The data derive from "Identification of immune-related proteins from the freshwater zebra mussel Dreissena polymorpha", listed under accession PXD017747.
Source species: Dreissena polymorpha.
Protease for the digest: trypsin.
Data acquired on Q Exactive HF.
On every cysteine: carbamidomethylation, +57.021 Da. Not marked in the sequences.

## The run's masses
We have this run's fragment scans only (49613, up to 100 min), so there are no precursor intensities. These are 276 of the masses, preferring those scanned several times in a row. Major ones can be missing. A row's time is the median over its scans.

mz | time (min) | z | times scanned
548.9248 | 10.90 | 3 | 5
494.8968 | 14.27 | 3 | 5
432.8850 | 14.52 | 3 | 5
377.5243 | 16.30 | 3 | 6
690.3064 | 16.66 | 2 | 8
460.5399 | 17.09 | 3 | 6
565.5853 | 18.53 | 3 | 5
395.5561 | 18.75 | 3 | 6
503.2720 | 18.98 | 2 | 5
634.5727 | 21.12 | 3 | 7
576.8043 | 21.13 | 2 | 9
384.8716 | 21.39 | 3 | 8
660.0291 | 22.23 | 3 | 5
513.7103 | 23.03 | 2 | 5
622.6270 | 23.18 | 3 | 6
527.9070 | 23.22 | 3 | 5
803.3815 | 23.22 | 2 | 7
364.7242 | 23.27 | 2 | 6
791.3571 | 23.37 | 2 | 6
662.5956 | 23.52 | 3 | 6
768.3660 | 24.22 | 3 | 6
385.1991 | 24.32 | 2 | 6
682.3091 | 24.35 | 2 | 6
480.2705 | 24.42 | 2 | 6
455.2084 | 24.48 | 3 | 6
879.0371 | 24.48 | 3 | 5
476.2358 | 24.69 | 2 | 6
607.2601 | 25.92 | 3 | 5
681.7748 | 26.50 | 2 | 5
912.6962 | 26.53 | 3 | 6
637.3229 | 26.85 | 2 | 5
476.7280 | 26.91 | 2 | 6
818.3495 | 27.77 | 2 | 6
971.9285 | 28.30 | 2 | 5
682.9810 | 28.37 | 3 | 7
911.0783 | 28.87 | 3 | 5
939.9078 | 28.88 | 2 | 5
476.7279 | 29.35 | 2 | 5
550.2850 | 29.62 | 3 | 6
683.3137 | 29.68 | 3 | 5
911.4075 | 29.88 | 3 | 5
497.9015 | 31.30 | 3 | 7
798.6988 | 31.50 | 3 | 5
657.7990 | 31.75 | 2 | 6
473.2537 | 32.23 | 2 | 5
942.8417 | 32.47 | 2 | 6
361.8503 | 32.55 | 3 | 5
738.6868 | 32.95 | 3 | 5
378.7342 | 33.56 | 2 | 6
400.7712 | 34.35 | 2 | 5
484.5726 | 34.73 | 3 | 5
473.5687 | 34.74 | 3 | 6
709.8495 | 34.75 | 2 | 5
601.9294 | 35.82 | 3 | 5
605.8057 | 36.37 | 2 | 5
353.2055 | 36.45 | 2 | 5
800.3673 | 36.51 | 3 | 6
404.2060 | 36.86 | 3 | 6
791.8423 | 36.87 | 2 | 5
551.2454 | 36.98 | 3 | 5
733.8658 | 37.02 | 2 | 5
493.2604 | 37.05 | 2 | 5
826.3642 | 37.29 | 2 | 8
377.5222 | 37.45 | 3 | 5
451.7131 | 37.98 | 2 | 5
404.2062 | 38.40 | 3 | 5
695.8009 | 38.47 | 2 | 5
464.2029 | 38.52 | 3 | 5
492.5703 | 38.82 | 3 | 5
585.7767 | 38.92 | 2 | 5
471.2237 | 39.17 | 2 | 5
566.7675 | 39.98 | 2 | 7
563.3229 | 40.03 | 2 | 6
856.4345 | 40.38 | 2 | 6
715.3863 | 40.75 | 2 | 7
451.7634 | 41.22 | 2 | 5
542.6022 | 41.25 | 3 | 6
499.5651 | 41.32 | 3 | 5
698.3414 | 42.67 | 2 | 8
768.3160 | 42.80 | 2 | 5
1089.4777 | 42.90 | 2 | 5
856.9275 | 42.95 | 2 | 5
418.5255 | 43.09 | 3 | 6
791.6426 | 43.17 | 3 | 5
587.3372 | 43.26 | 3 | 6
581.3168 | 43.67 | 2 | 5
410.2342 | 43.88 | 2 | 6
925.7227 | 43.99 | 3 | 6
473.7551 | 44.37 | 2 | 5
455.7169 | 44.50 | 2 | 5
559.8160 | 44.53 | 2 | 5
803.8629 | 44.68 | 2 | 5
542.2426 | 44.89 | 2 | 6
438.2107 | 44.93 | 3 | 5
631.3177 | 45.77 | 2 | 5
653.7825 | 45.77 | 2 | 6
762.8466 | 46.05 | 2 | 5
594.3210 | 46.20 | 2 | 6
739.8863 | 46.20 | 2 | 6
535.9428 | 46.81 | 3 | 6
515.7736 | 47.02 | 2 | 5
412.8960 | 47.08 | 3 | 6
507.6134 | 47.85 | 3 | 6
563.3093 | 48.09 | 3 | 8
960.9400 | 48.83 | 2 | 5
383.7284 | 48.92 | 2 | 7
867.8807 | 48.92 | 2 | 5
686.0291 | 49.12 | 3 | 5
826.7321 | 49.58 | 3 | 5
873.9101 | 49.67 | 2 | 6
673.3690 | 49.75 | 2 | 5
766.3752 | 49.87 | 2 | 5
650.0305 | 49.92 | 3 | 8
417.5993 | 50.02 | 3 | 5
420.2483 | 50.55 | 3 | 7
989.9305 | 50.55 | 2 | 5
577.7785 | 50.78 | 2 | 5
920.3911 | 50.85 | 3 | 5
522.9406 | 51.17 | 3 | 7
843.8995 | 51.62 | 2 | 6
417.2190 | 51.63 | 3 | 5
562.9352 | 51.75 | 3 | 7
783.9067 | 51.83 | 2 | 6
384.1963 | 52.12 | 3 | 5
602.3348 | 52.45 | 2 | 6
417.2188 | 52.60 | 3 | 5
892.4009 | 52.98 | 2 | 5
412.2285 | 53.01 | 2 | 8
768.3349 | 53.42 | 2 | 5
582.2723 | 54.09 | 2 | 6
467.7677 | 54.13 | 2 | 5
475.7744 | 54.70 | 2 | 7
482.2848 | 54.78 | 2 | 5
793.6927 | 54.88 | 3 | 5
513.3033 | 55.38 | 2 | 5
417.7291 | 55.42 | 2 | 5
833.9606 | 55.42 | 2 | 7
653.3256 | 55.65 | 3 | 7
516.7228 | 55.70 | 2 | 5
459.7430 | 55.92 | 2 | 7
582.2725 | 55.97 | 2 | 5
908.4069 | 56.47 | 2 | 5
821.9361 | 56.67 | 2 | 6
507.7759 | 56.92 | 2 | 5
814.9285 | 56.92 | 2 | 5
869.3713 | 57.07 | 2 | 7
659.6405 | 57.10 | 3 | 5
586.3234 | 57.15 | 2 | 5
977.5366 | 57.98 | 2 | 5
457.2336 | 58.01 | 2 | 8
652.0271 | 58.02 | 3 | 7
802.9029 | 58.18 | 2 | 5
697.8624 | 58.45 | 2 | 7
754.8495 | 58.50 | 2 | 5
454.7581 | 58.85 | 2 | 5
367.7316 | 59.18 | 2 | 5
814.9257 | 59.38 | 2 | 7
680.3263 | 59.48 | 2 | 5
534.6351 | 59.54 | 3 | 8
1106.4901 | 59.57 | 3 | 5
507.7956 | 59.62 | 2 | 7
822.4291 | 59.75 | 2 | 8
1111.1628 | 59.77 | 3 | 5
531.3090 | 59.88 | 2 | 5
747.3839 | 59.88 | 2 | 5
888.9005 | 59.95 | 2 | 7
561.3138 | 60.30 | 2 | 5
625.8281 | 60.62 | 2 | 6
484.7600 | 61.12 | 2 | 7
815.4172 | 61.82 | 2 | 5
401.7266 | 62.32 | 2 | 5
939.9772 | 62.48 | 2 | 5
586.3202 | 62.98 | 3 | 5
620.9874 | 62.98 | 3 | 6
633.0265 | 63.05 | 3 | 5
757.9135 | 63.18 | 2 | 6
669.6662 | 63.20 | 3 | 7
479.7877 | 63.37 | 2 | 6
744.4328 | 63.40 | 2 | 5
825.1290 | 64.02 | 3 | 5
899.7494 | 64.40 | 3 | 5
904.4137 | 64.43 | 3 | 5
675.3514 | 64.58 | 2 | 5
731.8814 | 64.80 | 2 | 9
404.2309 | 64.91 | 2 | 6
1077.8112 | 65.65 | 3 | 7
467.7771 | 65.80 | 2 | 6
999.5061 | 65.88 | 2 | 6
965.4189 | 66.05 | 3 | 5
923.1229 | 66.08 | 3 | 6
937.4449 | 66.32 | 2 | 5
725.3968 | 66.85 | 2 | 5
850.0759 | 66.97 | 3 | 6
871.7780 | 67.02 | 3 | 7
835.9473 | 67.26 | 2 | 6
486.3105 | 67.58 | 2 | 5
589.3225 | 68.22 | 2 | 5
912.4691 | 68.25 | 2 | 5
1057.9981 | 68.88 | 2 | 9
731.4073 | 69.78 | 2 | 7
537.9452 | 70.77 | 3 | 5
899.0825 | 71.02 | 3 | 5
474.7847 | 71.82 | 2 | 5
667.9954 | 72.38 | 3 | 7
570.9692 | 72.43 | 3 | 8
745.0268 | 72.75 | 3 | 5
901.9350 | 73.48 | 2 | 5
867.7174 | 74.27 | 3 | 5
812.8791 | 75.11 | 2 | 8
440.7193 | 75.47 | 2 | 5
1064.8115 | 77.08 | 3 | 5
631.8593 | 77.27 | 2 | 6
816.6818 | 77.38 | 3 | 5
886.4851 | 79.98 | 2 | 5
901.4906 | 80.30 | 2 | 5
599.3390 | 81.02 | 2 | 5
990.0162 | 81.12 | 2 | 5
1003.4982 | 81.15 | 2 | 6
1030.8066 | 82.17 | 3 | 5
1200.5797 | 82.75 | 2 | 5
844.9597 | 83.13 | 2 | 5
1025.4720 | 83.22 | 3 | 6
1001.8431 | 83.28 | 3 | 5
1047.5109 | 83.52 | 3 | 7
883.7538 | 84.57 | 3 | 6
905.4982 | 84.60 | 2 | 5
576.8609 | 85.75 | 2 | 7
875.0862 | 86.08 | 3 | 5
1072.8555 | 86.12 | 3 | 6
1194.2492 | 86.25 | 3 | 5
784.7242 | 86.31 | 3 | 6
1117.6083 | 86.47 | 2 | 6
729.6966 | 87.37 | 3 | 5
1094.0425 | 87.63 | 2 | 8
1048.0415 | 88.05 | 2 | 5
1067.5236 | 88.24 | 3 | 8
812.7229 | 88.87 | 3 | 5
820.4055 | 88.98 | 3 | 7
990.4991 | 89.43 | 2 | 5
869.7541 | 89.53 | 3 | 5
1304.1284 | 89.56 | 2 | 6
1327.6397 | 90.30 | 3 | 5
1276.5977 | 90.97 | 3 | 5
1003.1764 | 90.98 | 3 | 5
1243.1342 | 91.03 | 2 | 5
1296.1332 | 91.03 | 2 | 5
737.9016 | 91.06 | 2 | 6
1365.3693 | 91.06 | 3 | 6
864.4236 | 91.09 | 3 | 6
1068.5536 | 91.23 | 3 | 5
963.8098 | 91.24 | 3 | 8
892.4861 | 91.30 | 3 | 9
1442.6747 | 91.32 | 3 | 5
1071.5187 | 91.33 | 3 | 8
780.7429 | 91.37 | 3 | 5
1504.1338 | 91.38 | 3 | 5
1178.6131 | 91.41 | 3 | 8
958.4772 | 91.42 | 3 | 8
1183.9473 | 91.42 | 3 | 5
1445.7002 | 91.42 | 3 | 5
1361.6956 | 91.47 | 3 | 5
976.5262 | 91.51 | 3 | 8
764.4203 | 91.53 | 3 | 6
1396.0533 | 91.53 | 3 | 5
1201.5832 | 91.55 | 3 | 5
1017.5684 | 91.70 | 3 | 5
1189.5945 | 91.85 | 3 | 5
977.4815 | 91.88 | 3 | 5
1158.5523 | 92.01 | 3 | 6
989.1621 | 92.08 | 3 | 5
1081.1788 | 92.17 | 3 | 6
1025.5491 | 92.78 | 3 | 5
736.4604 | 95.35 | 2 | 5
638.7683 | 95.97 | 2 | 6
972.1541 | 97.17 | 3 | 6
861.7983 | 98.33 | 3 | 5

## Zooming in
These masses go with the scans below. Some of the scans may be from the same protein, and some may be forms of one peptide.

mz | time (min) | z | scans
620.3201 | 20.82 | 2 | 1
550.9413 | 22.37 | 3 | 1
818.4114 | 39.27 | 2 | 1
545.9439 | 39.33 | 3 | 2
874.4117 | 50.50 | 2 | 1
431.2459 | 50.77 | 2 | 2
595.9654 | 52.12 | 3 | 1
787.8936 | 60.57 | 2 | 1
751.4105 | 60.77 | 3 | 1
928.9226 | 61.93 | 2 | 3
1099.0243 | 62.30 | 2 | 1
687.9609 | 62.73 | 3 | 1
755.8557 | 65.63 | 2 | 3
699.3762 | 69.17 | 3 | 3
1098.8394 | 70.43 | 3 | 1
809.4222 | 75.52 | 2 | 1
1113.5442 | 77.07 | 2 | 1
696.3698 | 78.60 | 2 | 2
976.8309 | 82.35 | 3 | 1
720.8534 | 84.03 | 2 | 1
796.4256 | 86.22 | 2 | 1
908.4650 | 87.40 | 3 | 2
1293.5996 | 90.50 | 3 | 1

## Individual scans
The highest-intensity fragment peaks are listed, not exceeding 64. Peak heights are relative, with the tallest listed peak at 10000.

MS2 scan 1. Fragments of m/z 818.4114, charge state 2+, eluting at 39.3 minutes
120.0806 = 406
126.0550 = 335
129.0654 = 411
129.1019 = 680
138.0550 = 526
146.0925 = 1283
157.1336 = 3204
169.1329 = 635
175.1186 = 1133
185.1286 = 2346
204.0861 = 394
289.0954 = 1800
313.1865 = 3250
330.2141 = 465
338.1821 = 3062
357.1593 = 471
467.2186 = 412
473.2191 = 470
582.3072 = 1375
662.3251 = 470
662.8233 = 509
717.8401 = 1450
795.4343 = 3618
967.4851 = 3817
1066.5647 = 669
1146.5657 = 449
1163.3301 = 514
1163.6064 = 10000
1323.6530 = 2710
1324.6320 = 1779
Peptide: AIQCPVGDSKIEYR (confident)
Source protein: Uncharacterized protein (DPMN_131114, A0A9D4H414)
Annotation: 1163.6064 y10 | 967.4851 y8 | 795.4343 y6 | 313.1865 b3 | 157.1336 a2 | 338.1821 y2 | 1323.6530 y11 | 185.1286 b2 | 289.0954 internal QC | 717.8401 y12-NH3^2 | 582.3072 y10^2 | 175.1186 y1 | 1066.5647 y9 | 662.8233 y11^2 iso1 | 357.1593 internal CPV | 473.2191 b4 | 662.3251 y11^2 | 1146.5657 y10-NH3 | 467.2186 y3

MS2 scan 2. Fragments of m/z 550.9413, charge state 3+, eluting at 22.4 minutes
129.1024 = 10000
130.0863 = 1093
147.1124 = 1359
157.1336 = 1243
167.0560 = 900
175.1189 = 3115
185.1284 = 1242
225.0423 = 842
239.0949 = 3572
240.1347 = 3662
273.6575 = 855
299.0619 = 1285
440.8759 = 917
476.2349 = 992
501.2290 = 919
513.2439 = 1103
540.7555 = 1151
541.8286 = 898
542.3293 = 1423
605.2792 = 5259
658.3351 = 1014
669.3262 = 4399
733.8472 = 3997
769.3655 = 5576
Peptide: IAEKEEEFENTRR (confident)
Source protein: Myosin tail domain-containing protein (DPMN_036197, A0A9D4MAI0)
Annotation: 769.3655 y12^2 | 605.2792 y9^2 | 669.3262 y10^2 | 733.8472 y11^2 | 175.1189 y1 | 157.1336 a2 | 185.1284 b2 | 540.7555 y8^2 | 513.2439 y12^3 | 476.2349 y7^2 | 273.6575 y4^2

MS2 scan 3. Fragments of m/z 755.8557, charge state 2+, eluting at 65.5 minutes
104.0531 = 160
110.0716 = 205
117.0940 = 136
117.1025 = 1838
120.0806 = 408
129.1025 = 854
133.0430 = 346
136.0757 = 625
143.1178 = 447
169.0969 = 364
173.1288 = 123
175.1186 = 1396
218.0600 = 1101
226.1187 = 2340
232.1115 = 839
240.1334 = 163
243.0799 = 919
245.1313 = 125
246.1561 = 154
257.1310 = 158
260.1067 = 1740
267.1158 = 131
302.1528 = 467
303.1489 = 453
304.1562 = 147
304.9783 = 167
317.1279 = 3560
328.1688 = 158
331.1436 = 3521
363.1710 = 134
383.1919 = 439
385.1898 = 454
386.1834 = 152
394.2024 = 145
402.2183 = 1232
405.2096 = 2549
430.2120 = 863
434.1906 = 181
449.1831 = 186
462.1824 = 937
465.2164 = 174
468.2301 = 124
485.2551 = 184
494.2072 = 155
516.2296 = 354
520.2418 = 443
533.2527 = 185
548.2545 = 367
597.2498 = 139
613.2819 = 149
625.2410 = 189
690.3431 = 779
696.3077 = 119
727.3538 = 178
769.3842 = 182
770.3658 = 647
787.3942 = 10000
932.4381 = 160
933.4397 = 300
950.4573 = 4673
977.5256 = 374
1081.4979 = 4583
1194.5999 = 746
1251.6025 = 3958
Peptide: VCGLMYPGLDTER (confident)
Source protein: C3/C5 convertase (DPMN_149684, A0A9D4J5J2)
Annotation: 787.3942 y7 | 950.4573 y8 | 1081.4979 y9 | 1251.6025 y11 | 317.1279 b3 | 331.1436 internal CGL | 405.2096 y3 | 260.1067 b2 | 175.1186 y1 | 402.2183 a4 | 218.0600 internal CG | 462.1824 internal CGLM | 430.2120 b4 | 232.1115 a2 | 690.3431 y6 | 770.3658 y7-NH3 | 136.0757 immonium Y | 302.1528 internal GLM | 520.2418 y4 | 383.1919 internal PGLD | 133.0430 immonium C(cam) | 933.4397 y8-NH3 | 449.1831 internal MYPG | 769.3842 y7-H2O | 465.2164 internal GLMY | 104.0531 immonium M | 613.2819 internal PGLDTE | 394.2024 y7^2 | 245.1313 internal LM

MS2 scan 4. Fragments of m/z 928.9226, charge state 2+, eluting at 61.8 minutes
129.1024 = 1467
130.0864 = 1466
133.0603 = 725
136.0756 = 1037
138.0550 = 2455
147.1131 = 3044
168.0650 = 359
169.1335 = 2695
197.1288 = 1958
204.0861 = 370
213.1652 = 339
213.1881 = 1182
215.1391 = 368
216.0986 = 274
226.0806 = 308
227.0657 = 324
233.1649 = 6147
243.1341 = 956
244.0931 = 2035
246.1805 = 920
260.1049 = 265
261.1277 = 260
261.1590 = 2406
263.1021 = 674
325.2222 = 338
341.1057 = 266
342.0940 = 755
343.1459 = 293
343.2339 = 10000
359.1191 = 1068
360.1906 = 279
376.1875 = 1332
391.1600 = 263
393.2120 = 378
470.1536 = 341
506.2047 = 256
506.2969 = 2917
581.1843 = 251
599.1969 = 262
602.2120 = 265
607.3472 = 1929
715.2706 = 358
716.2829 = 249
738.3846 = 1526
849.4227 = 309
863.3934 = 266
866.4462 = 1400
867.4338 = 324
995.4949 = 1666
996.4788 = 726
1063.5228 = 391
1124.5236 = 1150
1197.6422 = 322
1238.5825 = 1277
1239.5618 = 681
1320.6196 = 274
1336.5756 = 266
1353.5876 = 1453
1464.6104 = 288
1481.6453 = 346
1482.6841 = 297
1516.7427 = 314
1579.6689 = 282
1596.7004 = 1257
Peptide: LFDQDNEEQMTYPVK (confident)
Source protein: C3/C5 convertase (DPMN_149684, A0A9D4J5J2)
Annotation: 343.2339 y3 | 233.1649 a2 | 147.1131 y1 | 506.2969 y4 | 169.1335 internal PV-CO | 261.1590 b2 | 244.0931 internal DQ | 197.1288 internal PV | 607.3472 y5 | 995.4949 y8 | 738.3846 y6 | 129.1024 y1-H2O | 130.0864 y1-NH3 | 1353.5876 y11 | 866.4462 y7 | 376.1875 b3 | 1238.5825 y10 | 1596.7004 y13 | 1124.5236 y9 | 359.1191 internal DQD | 136.0756 immonium Y | 246.1805 y2 | 263.1021 internal FD | 1481.6453 y12 | 325.2222 y3-H2O | 849.4227 y7-NH3 | 1464.6104 y12-NH3 | 1579.6689 y13-NH3 | 360.1906 internal YPV | 216.0986 internal DQ-CO | 1336.5756 y11-NH3 | 260.1049 internal QM | 391.1600 internal FDQ | 716.2829 b6-NH3

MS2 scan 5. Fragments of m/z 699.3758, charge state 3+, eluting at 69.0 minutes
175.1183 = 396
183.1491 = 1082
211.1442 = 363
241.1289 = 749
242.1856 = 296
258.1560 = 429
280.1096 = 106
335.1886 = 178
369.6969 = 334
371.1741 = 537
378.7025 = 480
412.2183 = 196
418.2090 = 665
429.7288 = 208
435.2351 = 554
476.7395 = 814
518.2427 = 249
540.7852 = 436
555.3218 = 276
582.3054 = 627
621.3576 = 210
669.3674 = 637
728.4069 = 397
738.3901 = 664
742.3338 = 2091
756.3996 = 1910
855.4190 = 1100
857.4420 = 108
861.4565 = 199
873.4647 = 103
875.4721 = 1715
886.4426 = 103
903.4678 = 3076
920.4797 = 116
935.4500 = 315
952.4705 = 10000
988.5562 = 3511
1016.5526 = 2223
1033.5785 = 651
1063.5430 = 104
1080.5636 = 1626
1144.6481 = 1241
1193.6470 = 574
Peptide: TRPSLNSFIKPICFPYR (confident)
Source protein: C3/C5 convertase (DPMN_149684, A0A9D4J5J2)
Annotation: 952.4705 y7 | 988.5562 a9 | 903.4678 b8 | 1016.5526 b9 | 742.3338 y5 | 756.3996 b7 | 875.4721 a8 | 1080.5636 y8 | 1144.6481 b10 | 855.4190 y6 | 183.1491 internal PI-CO | 476.7395 y7^2 | 241.1289 b2-NH3 | 418.2090 y3-NH3 | 738.3901 b7-H2O | 669.3674 b6 | 582.3054 y4 | 1193.6470 y9 | 435.2351 y3 | 371.1741 internal PIC | 378.7025 b7^2 | 540.7852 y8^2 | 258.1560 b2 | 728.4069 a7 | 175.1183 y1 | 211.1442 internal PI | 369.6969 b7-H2O^2 | 935.4500 y7-NH3 | 242.1856 internal IK | 555.3218 b5 | 518.2427 internal PICF | 621.3576 b11^2 | 412.2183 internal PSLN | 335.1886 b6^2 | 1063.5430 y8-NH3 | 886.4426 b8-NH3

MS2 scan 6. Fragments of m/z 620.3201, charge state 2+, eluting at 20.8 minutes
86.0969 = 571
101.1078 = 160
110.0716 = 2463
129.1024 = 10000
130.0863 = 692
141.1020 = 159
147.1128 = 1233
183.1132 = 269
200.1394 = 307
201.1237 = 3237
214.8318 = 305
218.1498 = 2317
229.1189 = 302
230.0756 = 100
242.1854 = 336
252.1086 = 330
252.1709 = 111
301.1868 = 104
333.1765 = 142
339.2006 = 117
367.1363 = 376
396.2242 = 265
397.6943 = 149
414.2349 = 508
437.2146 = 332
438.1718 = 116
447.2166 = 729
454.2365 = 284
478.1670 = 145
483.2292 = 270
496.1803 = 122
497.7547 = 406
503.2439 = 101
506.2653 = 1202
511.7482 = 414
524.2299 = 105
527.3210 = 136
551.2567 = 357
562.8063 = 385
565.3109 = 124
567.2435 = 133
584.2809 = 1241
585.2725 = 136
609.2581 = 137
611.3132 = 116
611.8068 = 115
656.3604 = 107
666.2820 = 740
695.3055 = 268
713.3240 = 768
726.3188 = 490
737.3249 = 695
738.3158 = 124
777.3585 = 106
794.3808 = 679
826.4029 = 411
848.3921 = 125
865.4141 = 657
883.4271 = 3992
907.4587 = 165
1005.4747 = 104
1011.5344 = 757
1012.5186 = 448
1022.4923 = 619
Peptide: DLKGLEHNDAK (confident)
Source protein: C3/C5 convertase (DPMN_149684, A0A9D4J5J2)
Annotation: 129.1024 y1-H2O | 883.4271 y8 | 201.1237 a2 | 110.0716 immonium H | 218.1498 y2 | 584.2809 y5 | 147.1128 y1 | 506.2653 y9^2 | 713.3240 y6 | 1011.5344 y9 | 447.2166 y4 | 130.0863 y1-NH3 | 865.4141 y8-H2O | 1022.4923 b9 | 86.0969 immonium L/I | 414.2349 b4 | 511.7482 b9^2 | 826.4029 y7 | 497.7547 y9-NH3^2 | 562.8063 y10^2 | 367.1363 internal HND | 242.1854 internal LK | 437.2146 internal GLEH | 252.1086 internal HN | 200.1394 y2-H2O | 229.1189 b2 | 454.2365 b8^2 | 695.3055 y6-H2O | 396.2242 b4-H2O | 907.4587 b8 | 101.1078 immonium K | 333.1765 y3 | 527.3210 b5 | 496.1803 internal EHND | 339.2006 b3-H2O | 438.1718 internal HNDA | 611.3132 p-H2O^2 | 611.8068 p-NH3^2 | 656.3604 b6 | 1005.4747 b9-NH3 | 230.0756 internal ND

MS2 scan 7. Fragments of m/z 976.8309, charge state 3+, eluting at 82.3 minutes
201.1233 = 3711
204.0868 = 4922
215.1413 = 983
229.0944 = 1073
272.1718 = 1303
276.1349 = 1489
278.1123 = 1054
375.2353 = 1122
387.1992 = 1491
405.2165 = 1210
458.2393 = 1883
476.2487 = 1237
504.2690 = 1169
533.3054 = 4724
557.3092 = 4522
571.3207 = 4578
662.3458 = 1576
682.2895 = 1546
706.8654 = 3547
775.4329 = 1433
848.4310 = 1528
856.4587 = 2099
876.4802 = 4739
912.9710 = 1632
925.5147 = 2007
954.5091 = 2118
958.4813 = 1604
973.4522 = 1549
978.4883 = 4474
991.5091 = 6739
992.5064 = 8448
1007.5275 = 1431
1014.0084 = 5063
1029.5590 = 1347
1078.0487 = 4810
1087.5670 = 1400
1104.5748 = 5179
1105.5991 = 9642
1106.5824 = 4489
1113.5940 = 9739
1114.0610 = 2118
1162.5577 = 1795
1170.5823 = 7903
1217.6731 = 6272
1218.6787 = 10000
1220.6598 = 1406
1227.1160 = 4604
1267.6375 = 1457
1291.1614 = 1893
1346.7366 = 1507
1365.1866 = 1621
Peptide: SLFGAINAQAMNNALSPDTRPWVELGR (fairly confident)
Source protein: phosphoglycerate dehydrogenase (DPMN_057570, A0A9D4C0G7)
Annotation: 1170.5823 y21^2 | 1014.0084 y18^2 | 1078.0487 y19^2 | 1227.1160 y22^2 | 571.3207 b6-H2O | 557.3092 y9^2 | 978.4883 y17^2 | 201.1233 b2 | 706.8654 y12^2 | 856.4587 y7 | 1291.1614 y24^2 | 458.2393 b5-H2O | 912.9710 y16^2 | 387.1992 b4-H2O | 276.1349 internal FGA | 476.2487 b5 | 405.2165 b4

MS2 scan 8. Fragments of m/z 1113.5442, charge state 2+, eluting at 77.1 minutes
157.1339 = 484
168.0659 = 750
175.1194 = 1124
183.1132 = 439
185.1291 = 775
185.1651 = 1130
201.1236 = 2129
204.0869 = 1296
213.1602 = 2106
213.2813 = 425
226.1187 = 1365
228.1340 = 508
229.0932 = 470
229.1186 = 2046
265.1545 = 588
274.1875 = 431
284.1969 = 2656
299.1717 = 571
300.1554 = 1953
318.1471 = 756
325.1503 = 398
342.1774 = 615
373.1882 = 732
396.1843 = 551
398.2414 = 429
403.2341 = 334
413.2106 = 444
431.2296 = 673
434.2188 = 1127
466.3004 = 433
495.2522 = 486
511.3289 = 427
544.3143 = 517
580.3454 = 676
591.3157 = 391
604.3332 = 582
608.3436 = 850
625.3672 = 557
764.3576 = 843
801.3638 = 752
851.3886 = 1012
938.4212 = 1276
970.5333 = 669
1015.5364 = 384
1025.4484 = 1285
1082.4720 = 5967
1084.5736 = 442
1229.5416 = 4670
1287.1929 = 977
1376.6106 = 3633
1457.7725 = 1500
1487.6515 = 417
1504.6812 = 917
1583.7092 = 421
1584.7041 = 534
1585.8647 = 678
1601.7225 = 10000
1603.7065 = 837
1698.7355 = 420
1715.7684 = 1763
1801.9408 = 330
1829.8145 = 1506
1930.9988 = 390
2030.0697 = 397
Peptide: LVALNNPQFFGSSSCGLCVR (confident)
Source protein: Uncharacterized protein (DPMN_131114, A0A9D4H414)
Annotation: 1601.7225 y14 | 1082.4720 y10 | 1229.5416 y11 | 1376.6106 y12 | 284.1969 b3 | 213.1602 b2 | 1715.7684 y15 | 1829.8145 y16 | 226.1187 internal PQ | 1025.4484 y9 | 938.4212 y8 | 185.1651 a2 | 434.2188 y3 | 175.1194 y1 | 851.3886 y7 | 1504.6812 y13 | 608.3436 b6-NH3 | 764.3576 y6 | 185.1291 internal AL | 801.3638 y14^2 | 373.1882 internal PQF | 342.1774 internal LNN | 299.1717 internal ALN | 625.3672 b6 | 1584.7041 y14-NH3 | 228.1340 internal LN | 157.1339 internal AL-CO | 229.0932 internal NN | 274.1875 y2 | 398.2414 internal VALN | 511.3289 b5 | 1583.7092 y14-H2O | 1698.7355 y15-NH3 | 1487.6515 y13-NH3

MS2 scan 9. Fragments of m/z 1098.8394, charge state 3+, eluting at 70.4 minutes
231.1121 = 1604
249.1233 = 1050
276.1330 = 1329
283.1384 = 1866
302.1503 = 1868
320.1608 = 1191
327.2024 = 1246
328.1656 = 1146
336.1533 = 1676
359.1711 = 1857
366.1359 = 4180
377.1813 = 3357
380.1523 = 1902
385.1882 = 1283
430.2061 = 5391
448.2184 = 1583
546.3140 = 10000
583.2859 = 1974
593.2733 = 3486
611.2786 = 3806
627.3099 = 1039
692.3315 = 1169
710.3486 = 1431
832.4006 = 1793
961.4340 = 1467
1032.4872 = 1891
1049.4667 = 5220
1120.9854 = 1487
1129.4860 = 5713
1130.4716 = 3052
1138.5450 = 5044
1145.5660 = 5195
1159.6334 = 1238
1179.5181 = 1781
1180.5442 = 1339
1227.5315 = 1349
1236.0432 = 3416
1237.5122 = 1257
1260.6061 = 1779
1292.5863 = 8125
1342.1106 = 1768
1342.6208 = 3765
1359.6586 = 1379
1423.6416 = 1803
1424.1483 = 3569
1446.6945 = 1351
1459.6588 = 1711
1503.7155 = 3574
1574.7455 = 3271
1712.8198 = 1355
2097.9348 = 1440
Peptide: GAFTAYVINVCPECHAGSVDLAENGDGRWK with an M+1 precursor (fairly confident)
Source protein: Uncharacterized protein (DPMN_131114, A0A9D4H414)
Annotation: 546.3140 y4 | 1292.5863 y23^2 | 1129.4860 y20^2 | 430.2061 b5-H2O | 1049.4667 y19^2 | 1145.5660 y10 | 611.2786 b6 | 1342.6208 y12-NH3 | 1503.7155 y14 | 1424.1483 y25^2 iso1 | 593.2733 b6-H2O | 1236.0432 y22^2 | 377.1813 b4 | 1574.7455 y15 | 583.2859 a6 | 1032.4872 y9 | 302.1503 internal AFT-H2O | 359.1711 b4-H2O | 1423.6416 y25^2 | 832.4006 y7 | 1260.6061 y11 | 1342.1106 y24^2 | 336.1533 internal TAY | 231.1121 internal FT-H2O | 448.2184 b5 | 1120.9854 y20-NH3^2 | 2097.9348 y19 | 710.3486 b7 | 1359.6586 y12 | 1446.6945 y13 | 1227.5315 y22-NH3^2 | 276.1330 b3 | 327.2024 internal VIN | 320.1608 internal AFT | 692.3315 b7-H2O | 249.1233 internal FT

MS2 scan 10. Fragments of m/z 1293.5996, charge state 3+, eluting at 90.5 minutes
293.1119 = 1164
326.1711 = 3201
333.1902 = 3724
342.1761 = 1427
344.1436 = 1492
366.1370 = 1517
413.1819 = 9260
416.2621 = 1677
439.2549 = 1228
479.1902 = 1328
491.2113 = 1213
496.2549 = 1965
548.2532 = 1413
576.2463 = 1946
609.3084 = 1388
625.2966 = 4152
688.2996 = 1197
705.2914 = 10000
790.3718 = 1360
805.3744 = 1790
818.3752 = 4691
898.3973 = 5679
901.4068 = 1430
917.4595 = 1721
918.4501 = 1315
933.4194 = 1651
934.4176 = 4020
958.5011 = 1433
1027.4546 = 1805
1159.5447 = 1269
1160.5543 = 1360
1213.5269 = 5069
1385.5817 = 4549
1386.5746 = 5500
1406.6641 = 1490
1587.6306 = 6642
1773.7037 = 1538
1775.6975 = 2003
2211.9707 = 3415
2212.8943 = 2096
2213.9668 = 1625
Peptide: TLPEWYEIVNQYKPDILWSDGDWEGTDEYWK with an M+3 precursor (leaning); TLPEWYEIVN[+0.9840]QYKPDILWSDGDWEGTDEYWK with an M+2 precursor (doubtful)
Source protein: alpha-L-fucosidase (DPMN_120771, A0A9D4GP93)
Annotation (best match): 705.2914 internal PEWYE | 413.1819 internal PEW | 1587.6306 y13 | 898.3973 y7 | 1386.5746 y11 iso1 | 1213.5269 y9 | 818.3752 internal PEWYEI | 1385.5817 y11 | 625.2966 y4 | 333.1902 y2 | 2211.9707 y18 | 326.1711 internal PDI | 496.2549 y3 | 576.2463 internal PEWY | 1027.4546 y8 | 1773.7037 y14 | 901.4068 b7-H2O | 342.1761 internal VNQ | 609.3084 b5-H2O | 790.3718 b6 | 439.2549 internal PDIL

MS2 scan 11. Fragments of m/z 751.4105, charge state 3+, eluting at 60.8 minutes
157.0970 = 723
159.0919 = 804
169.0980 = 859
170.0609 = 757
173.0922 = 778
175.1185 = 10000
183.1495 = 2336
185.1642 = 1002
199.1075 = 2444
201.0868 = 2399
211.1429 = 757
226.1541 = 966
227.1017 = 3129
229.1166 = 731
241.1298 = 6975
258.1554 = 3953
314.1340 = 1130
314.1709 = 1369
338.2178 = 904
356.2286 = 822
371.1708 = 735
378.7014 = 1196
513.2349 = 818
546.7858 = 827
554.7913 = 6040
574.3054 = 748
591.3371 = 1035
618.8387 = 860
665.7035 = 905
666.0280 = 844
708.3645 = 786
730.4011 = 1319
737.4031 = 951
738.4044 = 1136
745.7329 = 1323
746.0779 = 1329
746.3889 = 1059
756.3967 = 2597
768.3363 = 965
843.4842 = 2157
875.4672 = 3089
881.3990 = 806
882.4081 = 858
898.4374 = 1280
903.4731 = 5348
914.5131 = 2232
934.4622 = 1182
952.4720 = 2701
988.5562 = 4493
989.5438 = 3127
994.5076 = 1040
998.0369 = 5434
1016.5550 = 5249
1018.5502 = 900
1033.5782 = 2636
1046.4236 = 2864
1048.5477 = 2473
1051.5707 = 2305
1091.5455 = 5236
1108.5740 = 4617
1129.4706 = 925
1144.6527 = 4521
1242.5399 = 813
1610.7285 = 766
Compared with scan 5, the neutral mass is about 156.10 Da heavier. Recurring here: scan 5's b2, b7, b7^2, b8, b9, b10 and y1. Shifted by that mass, divided by the ion's charge: that scan's y3 to 591.3371 (y4 here), y4 to 738.4044 (y5 here), y5 to 898.4374 (y6 here), y7 to 1108.5740 (y8 here), y7^2 to 554.7913 (y8^2 here).
Peptide: TRPSLNSFIKPICFPYRR (confident)
Source protein: C3/C5 convertase (DPMN_149684, A0A9D4J5J2)
Annotation: 175.1185 y1 | 241.1298 b2-NH3 | 554.7913 y8^2 | 998.0369 y16^2 | 903.4731 b8 | 1016.5550 b9 | 1091.5455 y8-NH3 | 1108.5740 y8 | 1144.6527 b10 | 988.5562 a9 | 258.1554 b2 | 756.3967 b7 | 183.1495 internal PI-CO | 745.7329 p-NH3^3 | 898.4374 y6 | 378.7014 b7^2 | 738.4044 y5 | 591.3371 y4 | 226.1541 internal KP | 618.8387 y9^2 | 211.1429 internal PI | 574.3054 y4-NH3

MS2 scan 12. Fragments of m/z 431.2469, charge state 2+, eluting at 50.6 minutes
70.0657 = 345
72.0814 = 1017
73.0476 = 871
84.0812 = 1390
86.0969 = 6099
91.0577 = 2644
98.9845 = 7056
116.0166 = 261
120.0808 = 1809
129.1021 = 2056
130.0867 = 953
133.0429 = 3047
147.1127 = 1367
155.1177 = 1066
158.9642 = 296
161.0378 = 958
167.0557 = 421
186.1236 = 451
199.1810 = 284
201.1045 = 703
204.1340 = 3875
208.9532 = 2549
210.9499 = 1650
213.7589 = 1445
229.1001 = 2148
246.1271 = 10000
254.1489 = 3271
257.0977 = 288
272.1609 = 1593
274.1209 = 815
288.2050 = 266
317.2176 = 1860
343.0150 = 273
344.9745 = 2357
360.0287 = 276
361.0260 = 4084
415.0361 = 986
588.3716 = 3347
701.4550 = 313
Peptide: CLGTLLGK (confident)
Source protein: phosphoglycerate dehydrogenase (DPMN_057570, A0A9D4C0G7)
Annotation: 246.1271 a2 | 86.0969 immonium L/I | 204.1340 y2 | 588.3716 y6 | 254.1489 internal LGT-H2O | 133.0429 a1 | 129.1021 y1-H2O | 317.2176 y3 | 272.1609 internal LGT | 84.0812 immonium K-NH3 | 147.1127 y1 | 130.0867 y1-NH3 | 274.1209 b2 | 186.1236 y2-H2O | 701.4550 y7

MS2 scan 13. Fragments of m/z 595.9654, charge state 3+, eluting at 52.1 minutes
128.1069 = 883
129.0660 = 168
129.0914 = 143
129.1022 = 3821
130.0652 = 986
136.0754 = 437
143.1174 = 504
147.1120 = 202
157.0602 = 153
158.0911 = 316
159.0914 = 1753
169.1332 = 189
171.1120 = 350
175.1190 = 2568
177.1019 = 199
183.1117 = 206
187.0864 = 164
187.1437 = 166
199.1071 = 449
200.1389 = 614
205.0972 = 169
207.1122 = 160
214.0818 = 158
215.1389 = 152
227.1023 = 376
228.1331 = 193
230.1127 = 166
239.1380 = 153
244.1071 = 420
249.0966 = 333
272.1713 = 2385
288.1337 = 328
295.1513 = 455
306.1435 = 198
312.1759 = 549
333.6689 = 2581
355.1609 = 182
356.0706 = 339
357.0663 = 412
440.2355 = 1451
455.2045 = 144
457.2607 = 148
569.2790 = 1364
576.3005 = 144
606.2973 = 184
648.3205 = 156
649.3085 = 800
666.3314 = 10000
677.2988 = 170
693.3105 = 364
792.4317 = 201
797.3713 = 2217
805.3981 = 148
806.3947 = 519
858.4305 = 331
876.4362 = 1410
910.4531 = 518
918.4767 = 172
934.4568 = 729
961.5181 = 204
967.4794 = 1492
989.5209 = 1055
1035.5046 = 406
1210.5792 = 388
Peptide: AKGFTAGWGLMPEQHR (confident)
Source protein: C3/C5 convertase (DPMN_149684, A0A9D4J5J2)
Annotation: 666.3314 y5 | 333.6689 y5^2 | 175.1190 y1 | 797.3713 y6 | 159.0914 immonium W | 967.4794 y8 | 440.2355 y3 | 876.4362 b9 | 569.2790 y4 | 989.5209 b10 | 649.3085 y5-NH3 | 200.1389 b2 | 312.1759 y2 | 806.3947 b15^2 | 910.4531 y7 | 143.1174 internal GL-CO | 295.1513 y2-NH3 | 199.1071 internal PE-CO | 244.1071 internal GW | 1210.5792 y10 | 227.1023 internal PE | 171.1120 internal GL | 858.4305 b9-H2O | 288.1337 internal GFT-H2O | 158.0911 y1-NH3 | 183.1117 b2-NH3 | 177.1019 internal GF-CO | 306.1435 internal GFT | 355.1609 internal PEQ | 205.0972 internal GF | 129.0660 internal AG | 230.1127 internal TAG | 648.3205 y5-H2O

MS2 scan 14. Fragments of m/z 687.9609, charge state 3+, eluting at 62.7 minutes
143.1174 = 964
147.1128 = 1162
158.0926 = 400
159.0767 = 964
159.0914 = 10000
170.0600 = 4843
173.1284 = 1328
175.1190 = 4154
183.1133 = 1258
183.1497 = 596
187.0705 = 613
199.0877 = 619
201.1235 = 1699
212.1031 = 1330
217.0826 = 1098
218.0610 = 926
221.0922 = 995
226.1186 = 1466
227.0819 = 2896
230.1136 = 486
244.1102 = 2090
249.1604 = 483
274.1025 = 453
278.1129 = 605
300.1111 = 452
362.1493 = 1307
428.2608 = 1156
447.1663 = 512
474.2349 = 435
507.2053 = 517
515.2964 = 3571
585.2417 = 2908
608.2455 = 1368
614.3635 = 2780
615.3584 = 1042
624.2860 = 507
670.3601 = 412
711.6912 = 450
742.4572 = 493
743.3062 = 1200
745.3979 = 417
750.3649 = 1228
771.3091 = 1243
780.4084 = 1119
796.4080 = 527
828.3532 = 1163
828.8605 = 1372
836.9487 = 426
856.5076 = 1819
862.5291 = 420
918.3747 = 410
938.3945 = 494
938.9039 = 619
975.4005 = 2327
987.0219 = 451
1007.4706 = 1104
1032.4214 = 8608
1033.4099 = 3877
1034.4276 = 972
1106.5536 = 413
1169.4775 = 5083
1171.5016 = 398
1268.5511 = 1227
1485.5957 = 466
Peptide: WGYGIGCVHGGFYTCGDR (confident)
Source protein: alpha-L-fucosidase (DPMN_120771, A0A9D4GP93)
Annotation: 159.0914 immonium W | 1032.4214 y9 | 1169.4775 y10 | 175.1190 y1 | 585.2417 y10^2 | 975.4005 y8 | 244.1102 b2 | 828.8605 y15^2 iso1 | 608.2455 y5 | 771.3091 y6 | 1268.5511 y11 | 743.3062 y13^2 | 828.3532 y15^2 | 221.0922 internal GY | 218.0610 internal GC | 938.9039 y17^2 iso1 | 278.1129 internal GYG | 507.2053 y4 | 938.3945 y17^2 | 1485.5957 y13 | 918.3747 y7 | 158.0926 y1-NH3

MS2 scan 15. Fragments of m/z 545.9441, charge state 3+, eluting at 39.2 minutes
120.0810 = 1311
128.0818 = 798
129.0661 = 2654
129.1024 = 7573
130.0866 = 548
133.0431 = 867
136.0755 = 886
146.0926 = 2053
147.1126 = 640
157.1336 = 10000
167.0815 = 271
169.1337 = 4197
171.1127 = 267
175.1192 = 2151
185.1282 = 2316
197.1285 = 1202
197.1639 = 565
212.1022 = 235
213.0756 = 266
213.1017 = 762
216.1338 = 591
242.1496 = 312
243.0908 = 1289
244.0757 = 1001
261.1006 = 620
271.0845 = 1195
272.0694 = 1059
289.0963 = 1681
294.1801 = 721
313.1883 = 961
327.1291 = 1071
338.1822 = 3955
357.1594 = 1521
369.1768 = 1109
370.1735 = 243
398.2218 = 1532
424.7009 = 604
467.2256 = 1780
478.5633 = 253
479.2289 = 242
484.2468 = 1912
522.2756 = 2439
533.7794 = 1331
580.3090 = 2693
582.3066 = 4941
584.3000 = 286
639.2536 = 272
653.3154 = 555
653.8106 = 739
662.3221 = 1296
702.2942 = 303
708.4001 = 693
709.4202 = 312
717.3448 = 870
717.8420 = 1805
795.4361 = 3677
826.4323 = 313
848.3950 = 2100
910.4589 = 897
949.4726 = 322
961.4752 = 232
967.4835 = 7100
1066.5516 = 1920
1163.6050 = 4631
Same neutral mass as scan 1, at another charge and at about the same time. Shared peaks include that scan's y2, y3, y6, y8, y9, y10, y10^2 and y11^2.
Peptide: AIQCPVGDSKIEYR (confident)
Source protein: Uncharacterized protein (DPMN_131114, A0A9D4H414)
Annotation: 157.1336 a2 | 967.4835 y8 | 582.3066 y10^2 | 1163.6050 y10 | 169.1337 internal PV-CO | 338.1822 y2 | 795.4361 y6 | 580.3090 y4 | 185.1282 b2 | 175.1192 y1 | 1066.5516 y9 | 484.2468 y8^2 | 717.8420 y12-NH3^2 | 467.2256 y3 | 289.0963 internal QC | 398.2218 y6^2 | 357.1594 internal CPV | 533.7794 y9^2 | 662.3221 y11^2 | 197.1285 internal PV | 369.1768 internal PVGD | 313.1883 b3 | 910.4589 y7 | 136.0755 immonium Y | 717.3448 y12-H2O^2 | 133.0431 immonium C(cam) | 653.8106 y11-NH3^2 | 708.4001 y5 | 261.1006 internal QC-CO | 216.1338 internal SK | 653.3154 y11-H2O^2 | 949.4726 y8-H2O | 242.1496 internal IQ | 584.3000 internal PVGDSK

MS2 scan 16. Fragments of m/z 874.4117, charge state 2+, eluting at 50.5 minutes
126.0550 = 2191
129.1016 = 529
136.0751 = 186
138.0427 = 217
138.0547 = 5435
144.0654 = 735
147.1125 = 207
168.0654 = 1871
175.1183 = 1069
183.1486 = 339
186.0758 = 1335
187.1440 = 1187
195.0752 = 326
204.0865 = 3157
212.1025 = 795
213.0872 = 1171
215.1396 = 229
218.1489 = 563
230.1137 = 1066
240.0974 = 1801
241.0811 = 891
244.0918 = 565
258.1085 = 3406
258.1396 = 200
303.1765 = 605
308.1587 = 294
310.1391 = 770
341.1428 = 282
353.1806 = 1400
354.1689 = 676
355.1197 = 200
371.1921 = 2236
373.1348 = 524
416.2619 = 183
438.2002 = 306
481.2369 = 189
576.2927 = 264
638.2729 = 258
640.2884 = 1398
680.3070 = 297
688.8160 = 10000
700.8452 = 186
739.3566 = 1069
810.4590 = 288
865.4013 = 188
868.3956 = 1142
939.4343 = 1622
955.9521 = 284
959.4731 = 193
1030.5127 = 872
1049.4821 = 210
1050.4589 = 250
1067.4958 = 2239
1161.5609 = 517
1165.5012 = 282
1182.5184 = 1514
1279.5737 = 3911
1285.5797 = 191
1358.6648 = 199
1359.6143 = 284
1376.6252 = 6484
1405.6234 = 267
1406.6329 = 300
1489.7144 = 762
Peptide: QELPPDQAEYCIQR with an M+1 precursor (fairly confident)
Source protein: F-actin cross-linking protein (DPMN_090261, A0A9D4KXE1)
Annotation: 688.8160 y11^2 | 1376.6252 y11 | 1279.5737 y10 | 258.1085 b2 | 1067.4958 y8 | 371.1921 b3 | 240.0974 b2-H2O | 939.4343 y7 | 1182.5184 y9 | 353.1806 b3-H2O | 640.2884 y10^2 | 213.0872 internal PD | 868.3956 y6 | 175.1183 y1 | 739.3566 y5 | 230.1137 a2 | 241.0811 b2-NH3 | 310.1391 internal PPD | 1489.7144 y12 | 354.1689 b3-NH3 | 303.1765 y2 | 244.0918 internal DQ | 438.2002 internal PPDQ | 680.3070 y11-NH3^2 | 341.1428 internal PDQ | 1165.5012 y9-NH3 | 576.2927 y4 | 638.2729 internal PPDQAE | 1050.4589 y8-NH3 | 1049.4821 y8-H2O | 865.4013 p-NH3^2 | 136.0751 immonium Y | 416.2619 y3

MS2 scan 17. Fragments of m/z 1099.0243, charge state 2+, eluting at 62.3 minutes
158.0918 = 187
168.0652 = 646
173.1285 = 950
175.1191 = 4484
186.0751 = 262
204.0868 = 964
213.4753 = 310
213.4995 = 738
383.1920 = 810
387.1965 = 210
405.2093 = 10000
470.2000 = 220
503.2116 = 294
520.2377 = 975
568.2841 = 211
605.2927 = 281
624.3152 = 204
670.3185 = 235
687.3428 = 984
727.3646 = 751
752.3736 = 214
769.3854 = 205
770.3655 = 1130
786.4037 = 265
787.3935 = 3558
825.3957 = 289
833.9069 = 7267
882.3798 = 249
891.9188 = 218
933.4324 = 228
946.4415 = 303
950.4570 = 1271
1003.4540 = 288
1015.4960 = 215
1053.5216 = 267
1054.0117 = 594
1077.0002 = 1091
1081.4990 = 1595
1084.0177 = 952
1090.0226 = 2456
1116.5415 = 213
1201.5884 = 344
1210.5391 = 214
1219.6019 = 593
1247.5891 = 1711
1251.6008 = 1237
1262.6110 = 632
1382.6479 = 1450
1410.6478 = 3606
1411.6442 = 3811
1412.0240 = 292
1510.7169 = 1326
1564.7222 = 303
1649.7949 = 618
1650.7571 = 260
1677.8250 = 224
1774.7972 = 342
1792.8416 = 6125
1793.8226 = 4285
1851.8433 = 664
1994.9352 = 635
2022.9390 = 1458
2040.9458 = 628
Relative to scan 3, this peptide measures about 686.34 Da heavier. The peaks in common include scan 3's y1, y3, y4, y7, y8, y9 and y11. Moved by the same mass: that scan's b2 to 946.4415 (b8 here), b3 to 1003.4540 (b9 here), b4 to 1116.5415 (b10 here).
Peptide: SIQSDRVCGLMYPGLDTER (confident)
Source protein: C3/C5 convertase (DPMN_149684, A0A9D4J5J2)
Annotation: 405.2093 y3 | 833.9069 y14^2 | 1792.8416 b16 | 175.1191 y1 | 1411.6442 y12 | 1410.6478 b12 | 787.3935 y7 | 1090.0226 p-H2O^2 | 1247.5891 b11 | 1081.4990 y9 | 2022.9390 b18 | 1382.6479 a12 | 1510.7169 y13 | 950.4570 y8 | 1251.6008 y11 | 770.3655 y7-NH3 | 687.3428 b6 | 520.2377 y4 | 173.1285 a2 | 383.1920 internal PGLD | 1851.8433 y16-NH3 | 1994.9352 a18 | 1649.7949 y14-NH3 | 946.4415 b8 | 1564.7222 b14 | 503.2116 y4-NH3 | 825.3957 y14-NH3^2 | 1003.4540 b9 | 786.4037 b7 | 670.3185 b6-NH3 | 933.4324 y8-NH3 | 1677.8250 b15 | 1116.5415 b10 | 387.1965 y3-H2O | 769.3854 b7-NH3 | 158.0918 y1-NH3

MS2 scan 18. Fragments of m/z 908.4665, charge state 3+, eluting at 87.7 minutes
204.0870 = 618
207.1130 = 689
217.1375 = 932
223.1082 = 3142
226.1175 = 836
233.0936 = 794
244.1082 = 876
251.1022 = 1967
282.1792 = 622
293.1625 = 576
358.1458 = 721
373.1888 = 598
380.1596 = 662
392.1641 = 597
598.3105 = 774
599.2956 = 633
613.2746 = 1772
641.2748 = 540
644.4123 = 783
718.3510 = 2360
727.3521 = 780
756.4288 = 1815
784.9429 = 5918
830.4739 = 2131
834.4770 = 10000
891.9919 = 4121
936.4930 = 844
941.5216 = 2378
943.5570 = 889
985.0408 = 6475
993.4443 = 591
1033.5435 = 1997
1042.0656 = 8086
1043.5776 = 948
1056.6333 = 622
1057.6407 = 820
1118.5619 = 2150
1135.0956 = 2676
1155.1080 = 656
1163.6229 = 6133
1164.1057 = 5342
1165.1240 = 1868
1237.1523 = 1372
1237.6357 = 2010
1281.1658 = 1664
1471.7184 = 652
Peptide: YSFGWNSVDVGPSRDIIGELVASVR (confident)
Source protein: alpha-L-fucosidase (DPMN_120771, A0A9D4GP93)
Annotation: 834.4770 y16^2 | 1042.0656 y20^2 | 985.0408 y19^2 | 1163.6229 y22^2 | 784.9429 y15^2 | 891.9919 y17^2 | 223.1082 a2 | 1135.0956 y21^2 | 941.5216 y18^2 | 830.4739 y8 | 1033.5435 y20-NH3^2 | 251.1022 b2 | 756.4288 y14^2 | 613.2746 a5 | 1237.1523 y23^2 | 943.5570 y9 | 244.1082 internal GW | 1057.6407 y10 iso1 | 233.0936 b2-H2O | 644.4123 y6 | 380.1596 b3-H2O | 1155.1080 y22-NH3^2 | 1056.6333 y10 | 641.2748 b5

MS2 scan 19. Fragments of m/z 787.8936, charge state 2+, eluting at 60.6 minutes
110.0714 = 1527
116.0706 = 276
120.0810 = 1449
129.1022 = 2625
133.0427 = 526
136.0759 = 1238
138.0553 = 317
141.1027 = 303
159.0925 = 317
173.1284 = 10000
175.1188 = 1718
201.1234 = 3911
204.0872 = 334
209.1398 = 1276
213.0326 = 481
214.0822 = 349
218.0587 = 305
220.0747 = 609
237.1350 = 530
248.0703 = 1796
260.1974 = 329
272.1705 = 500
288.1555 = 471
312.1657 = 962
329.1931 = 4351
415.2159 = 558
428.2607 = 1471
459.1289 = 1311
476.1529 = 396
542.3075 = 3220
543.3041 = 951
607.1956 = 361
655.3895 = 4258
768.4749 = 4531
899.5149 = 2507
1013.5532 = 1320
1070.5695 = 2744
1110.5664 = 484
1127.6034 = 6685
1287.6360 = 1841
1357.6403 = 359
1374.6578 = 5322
Peptide: TVSCGGNMLLNVGPR (confident)
Source protein: alpha-L-fucosidase (DPMN_120771, A0A9D4GP93)
Annotation: 173.1284 a2 | 1127.6034 y11 | 1374.6578 y13 | 768.4749 y7 | 329.1931 y3 | 655.3895 y6 | 201.1234 b2 | 542.3075 y5 | 1070.5695 y10 | 899.5149 y8 | 1287.6360 y12 | 248.0703 internal SC | 175.1188 y1 | 428.2607 y4 | 1013.5532 y9 | 312.1657 y3-NH3 | 220.0747 internal SC-CO | 133.0427 immonium C(cam) | 272.1705 y2 | 1110.5664 y11-NH3 | 288.1555 b3 | 1357.6403 y13-NH3 | 218.0587 internal CG

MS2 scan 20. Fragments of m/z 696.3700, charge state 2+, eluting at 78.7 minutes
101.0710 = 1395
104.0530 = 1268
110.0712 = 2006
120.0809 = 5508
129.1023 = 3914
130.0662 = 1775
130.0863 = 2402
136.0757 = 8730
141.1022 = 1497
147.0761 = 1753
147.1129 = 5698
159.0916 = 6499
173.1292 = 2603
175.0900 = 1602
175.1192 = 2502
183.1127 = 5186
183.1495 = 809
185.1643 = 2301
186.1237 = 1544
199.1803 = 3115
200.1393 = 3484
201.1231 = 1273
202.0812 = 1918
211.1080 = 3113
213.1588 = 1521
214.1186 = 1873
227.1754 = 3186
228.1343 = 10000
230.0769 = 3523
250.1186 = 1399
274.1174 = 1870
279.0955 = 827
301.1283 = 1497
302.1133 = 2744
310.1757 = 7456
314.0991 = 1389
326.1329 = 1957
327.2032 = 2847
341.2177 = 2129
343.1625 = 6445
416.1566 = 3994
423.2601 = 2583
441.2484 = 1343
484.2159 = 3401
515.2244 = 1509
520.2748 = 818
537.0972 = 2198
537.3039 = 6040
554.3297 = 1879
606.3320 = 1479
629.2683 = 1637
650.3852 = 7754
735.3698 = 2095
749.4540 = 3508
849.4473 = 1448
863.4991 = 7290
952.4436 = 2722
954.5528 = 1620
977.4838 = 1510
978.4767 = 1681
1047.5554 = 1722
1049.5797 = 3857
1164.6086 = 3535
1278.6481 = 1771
Peptide: INDWNVLNLYK (confident)
Source protein: Uncharacterized protein (DPMN_131114, A0A9D4H414)
Annotation: 228.1343 b2 | 136.0757 immonium Y | 650.3852 y5 | 310.1757 y2 | 863.4991 y7 | 159.0916 immonium W | 343.1625 b3 | 537.3039 y4 | 147.1129 y1 | 416.1566 internal NDW | 129.1023 y1-H2O | 1049.5797 y8 | 1164.6086 y9 | 230.0769 internal ND | 749.4540 y6 | 200.1393 a2 | 211.1080 b2-NH3 | 327.2032 internal NVL | 302.1133 internal DW | 952.4436 b8-NH3 | 423.2601 y3 | 130.0863 y1-NH3 | 185.1643 internal VL-CO | 341.2177 internal LNL | 326.1329 b3-NH3 | 202.0812 internal ND-CO | 214.1186 internal NV | 274.1174 internal DW-CO | 1278.6481 y10 | 186.1237 internal NV-CO | 213.1588 internal VL | 515.2244 internal DWNV | 301.1283 internal WN | 441.2484 internal NVLN | 520.2748 y4-NH3

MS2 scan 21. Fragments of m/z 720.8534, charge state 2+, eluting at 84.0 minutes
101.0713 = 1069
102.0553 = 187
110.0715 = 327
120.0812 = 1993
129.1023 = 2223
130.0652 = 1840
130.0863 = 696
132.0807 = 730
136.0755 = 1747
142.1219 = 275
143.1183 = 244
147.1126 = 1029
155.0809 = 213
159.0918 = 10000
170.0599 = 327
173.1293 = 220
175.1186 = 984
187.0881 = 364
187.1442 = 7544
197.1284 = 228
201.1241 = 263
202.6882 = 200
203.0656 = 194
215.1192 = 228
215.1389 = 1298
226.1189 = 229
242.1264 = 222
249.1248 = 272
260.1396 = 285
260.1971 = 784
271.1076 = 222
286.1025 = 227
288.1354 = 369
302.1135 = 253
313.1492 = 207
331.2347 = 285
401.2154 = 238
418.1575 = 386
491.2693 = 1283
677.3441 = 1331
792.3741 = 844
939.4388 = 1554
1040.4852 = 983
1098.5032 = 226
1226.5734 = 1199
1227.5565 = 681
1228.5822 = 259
Peptide: TIWTFDWCALK (confident)
Source protein: Uncharacterized protein (DPMN_162994, A0A9D4EVX8)
Annotation: 159.0918 immonium W | 187.1442 a2 | 129.1023 y1-H2O | 120.0812 immonium F | 939.4388 y7 | 677.3441 y5 | 215.1389 b2 | 491.2693 y4 | 1226.5734 y9 | 147.1126 y1 | 1040.4852 y8 | 792.3741 y6 | 260.1971 y2 | 130.0863 y1-NH3 | 418.1575 internal WCA | 288.1354 internal WT | 260.1396 internal WT-CO | 331.2347 y3 | 249.1248 internal TF | 302.1135 internal DW | 401.2154 b3 | 197.1284 b2-H2O

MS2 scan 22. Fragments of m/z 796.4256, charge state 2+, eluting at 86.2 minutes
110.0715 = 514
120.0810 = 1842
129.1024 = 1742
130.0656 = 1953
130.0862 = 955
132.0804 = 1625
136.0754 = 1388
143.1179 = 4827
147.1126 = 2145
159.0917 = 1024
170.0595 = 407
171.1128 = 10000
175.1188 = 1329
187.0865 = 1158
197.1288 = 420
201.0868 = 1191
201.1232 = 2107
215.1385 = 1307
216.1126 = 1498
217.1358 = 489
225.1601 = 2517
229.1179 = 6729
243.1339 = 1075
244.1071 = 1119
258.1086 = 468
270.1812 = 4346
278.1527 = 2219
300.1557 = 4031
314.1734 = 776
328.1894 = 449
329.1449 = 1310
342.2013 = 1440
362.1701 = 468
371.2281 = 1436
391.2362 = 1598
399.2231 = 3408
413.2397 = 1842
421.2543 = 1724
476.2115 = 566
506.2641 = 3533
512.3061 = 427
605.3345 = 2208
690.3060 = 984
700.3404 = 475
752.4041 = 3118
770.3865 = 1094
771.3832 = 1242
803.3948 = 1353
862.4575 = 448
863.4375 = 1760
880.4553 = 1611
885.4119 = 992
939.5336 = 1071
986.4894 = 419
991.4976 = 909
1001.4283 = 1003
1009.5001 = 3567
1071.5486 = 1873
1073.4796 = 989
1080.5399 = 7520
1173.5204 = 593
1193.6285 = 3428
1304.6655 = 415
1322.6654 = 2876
Peptide: VAVEIAEQFVDLMK (confident)
Source protein: phosphoglycerate dehydrogenase (DPMN_057570, A0A9D4C0G7)
Annotation: 171.1128 b2 | 1080.5399 y9 | 229.1179 internal VE | 143.1179 a2 | 270.1812 b3 | 300.1557 internal AVE | 1009.5001 y8 | 506.2641 y4 | 1193.6285 y10 | 399.2231 b4 | 752.4041 y6 | 1322.6654 y11 | 278.1527 y2 | 605.3345 y5 | 147.1126 y1 | 201.1232 internal VE-CO | 120.0810 immonium F | 413.2397 internal AVEI | 863.4375 y7-NH3 | 129.1024 y1-H2O | 880.4553 y7 | 391.2362 y3 | 342.2013 internal VEI | 371.2281 a4 | 329.1449 internal AEQ | 215.1385 internal EI-CO | 201.0868 internal AE | 243.1339 internal EI | 130.0862 y1-NH3 | 991.4976 y8-H2O | 314.1734 internal EIA | 476.2115 internal AEQF | 258.1086 internal EQ | 362.1701 internal FVD | 328.1894 internal VDL | 862.4575 y7-H2O | 512.3061 b5 | 1304.6655 y11-H2O

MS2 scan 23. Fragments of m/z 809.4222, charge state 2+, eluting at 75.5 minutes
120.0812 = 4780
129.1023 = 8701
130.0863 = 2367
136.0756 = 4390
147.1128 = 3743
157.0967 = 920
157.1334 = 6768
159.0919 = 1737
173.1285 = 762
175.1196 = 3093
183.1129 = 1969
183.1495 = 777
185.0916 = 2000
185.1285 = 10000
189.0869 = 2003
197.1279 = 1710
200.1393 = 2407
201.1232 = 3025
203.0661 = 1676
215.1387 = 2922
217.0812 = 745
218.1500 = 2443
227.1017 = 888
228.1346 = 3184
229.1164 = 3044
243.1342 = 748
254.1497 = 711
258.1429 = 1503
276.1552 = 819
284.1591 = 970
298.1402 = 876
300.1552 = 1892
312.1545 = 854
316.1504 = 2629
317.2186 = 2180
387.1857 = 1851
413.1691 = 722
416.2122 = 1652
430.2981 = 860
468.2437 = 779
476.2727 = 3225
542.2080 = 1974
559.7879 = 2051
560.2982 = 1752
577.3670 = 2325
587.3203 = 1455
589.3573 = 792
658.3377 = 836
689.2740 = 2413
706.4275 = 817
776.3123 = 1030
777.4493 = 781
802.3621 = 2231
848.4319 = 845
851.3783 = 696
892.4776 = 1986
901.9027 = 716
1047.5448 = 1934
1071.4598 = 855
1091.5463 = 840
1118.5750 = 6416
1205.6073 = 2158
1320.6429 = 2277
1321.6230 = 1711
Peptide: LALDSPEDAEFIVAK (confident)
Source protein: 26S proteasome regulatory subunit RPN3 (DPMN_078434, A0A9D4BQ80)
Annotation: 185.1285 b2 | 129.1023 y1-H2O | 157.1334 a2 | 1118.5750 y10 | 120.0812 immonium F | 147.1128 y1 | 229.1164 internal LD | 201.1232 y2-NH3 | 316.1504 internal LDS | 218.1500 y2 | 689.2740 internal PEDAEF | 200.1393 y2-H2O | 130.0863 y1-NH3 | 577.3670 y5 | 1320.6429 y12 | 317.2186 y3 | 1205.6073 y11 | 559.7879 y10^2 | 185.0916 internal SP | 892.4776 y8 | 542.2080 internal PEDAE | 300.1552 internal ALD | 387.1857 internal ALDS | 203.0661 internal DS | 157.0967 internal SP-CO | 227.1017 internal PE | 298.1402 internal LDS-H2O | 430.2981 y4 | 777.4493 y7 | 413.1691 internal PEDA

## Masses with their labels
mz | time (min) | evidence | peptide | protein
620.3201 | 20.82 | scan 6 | DLKGLEHNDAK | C3/C5 convertase (A0A9D4J5J2)
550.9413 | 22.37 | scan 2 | IAEKEEEFENTRR | Myosin tail domain-containing protein (A0A9D4MAI0)
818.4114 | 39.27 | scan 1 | AIQCPVGDSKIEYR | Uncharacterized protein (A0A9D4H414)
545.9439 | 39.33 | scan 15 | AIQCPVGDSKIEYR | Uncharacterized protein (A0A9D4H414)
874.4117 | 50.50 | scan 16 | QELPPDQAEYCIQR with an M+1 precursor | F-actin cross-linking protein (A0A9D4KXE1)
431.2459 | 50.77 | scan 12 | CLGTLLGK | phosphoglycerate dehydrogenase (A0A9D4C0G7)
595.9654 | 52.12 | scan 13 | AKGFTAGWGLMPEQHR | C3/C5 convertase (A0A9D4J5J2)
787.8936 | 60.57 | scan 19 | TVSCGGNMLLNVGPR | alpha-L-fucosidase (A0A9D4GP93)
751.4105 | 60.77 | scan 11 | TRPSLNSFIKPICFPYRR | C3/C5 convertase (A0A9D4J5J2)
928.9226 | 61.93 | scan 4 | LFDQDNEEQMTYPVK | C3/C5 convertase (A0A9D4J5J2)
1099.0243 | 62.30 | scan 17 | SIQSDRVCGLMYPGLDTER | C3/C5 convertase (A0A9D4J5J2)
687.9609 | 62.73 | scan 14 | WGYGIGCVHGGFYTCGDR | alpha-L-fucosidase (A0A9D4GP93)
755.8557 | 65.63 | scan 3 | VCGLMYPGLDTER | C3/C5 convertase (A0A9D4J5J2)
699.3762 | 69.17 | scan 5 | TRPSLNSFIKPICFPYR | C3/C5 convertase (A0A9D4J5J2)
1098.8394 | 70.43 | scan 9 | GAFTAYVINVCPECHAGSVDLAENGDGRWK with an M+1 precursor | Uncharacterized protein (A0A9D4H414)
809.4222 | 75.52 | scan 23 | LALDSPEDAEFIVAK | 26S proteasome regulatory subunit RPN3 (A0A9D4BQ80)
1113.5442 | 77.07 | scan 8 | LVALNNPQFFGSSSCGLCVR | Uncharacterized protein (A0A9D4H414)
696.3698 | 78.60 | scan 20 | INDWNVLNLYK | Uncharacterized protein (A0A9D4H414)
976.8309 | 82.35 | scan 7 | SLFGAINAQAMNNALSPDTRPWVELGR | phosphoglycerate dehydrogenase (A0A9D4C0G7)
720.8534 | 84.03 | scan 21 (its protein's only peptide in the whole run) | TIWTFDWCALK | Uncharacterized protein (A0A9D4EVX8) (rests on one peptide)
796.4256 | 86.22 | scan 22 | VAVEIAEQFVDLMK | phosphoglycerate dehydrogenase (A0A9D4C0G7)
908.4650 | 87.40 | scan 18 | YSFGWNSVDVGPSRDIIGELVASVR | alpha-L-fucosidase (A0A9D4GP93)
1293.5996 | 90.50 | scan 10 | TLPEWYEIVNQYKPDILWSDGDWEGTDEYWK with an M+3 precursor (uncertain) | alpha-L-fucosidase (A0A9D4GP93)

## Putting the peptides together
- Scans 1, 8, 9, 15 and 20: 4 peptides of Uncharacterized protein (DPMN_131114, A0A9D4H414). These scans cover residues 19-29, 65-84, 99-128 and 133-146 of its 248 residues.
- Scans 3, 4, 5, 6, 11, 13 and 17: 7 peptides of C3/C5 convertase (DPMN_149684, A0A9D4J5J2). These scans cover residues 466-480, 512-529, 540-564 and 577-595 of its 741 residues.
- Scans 7, 12 and 22: 3 peptides of phosphoglycerate dehydrogenase (DPMN_057570, A0A9D4C0G7). These scans cover residues 200-213 and 216-250 of its 435 residues.
- Scans 10, 14, 18 and 19: 4 peptides of alpha-L-fucosidase (DPMN_120771, A0A9D4GP93). These scans cover residues 139-163, 202-232, 256-273 and 319-333 of its 492 residues.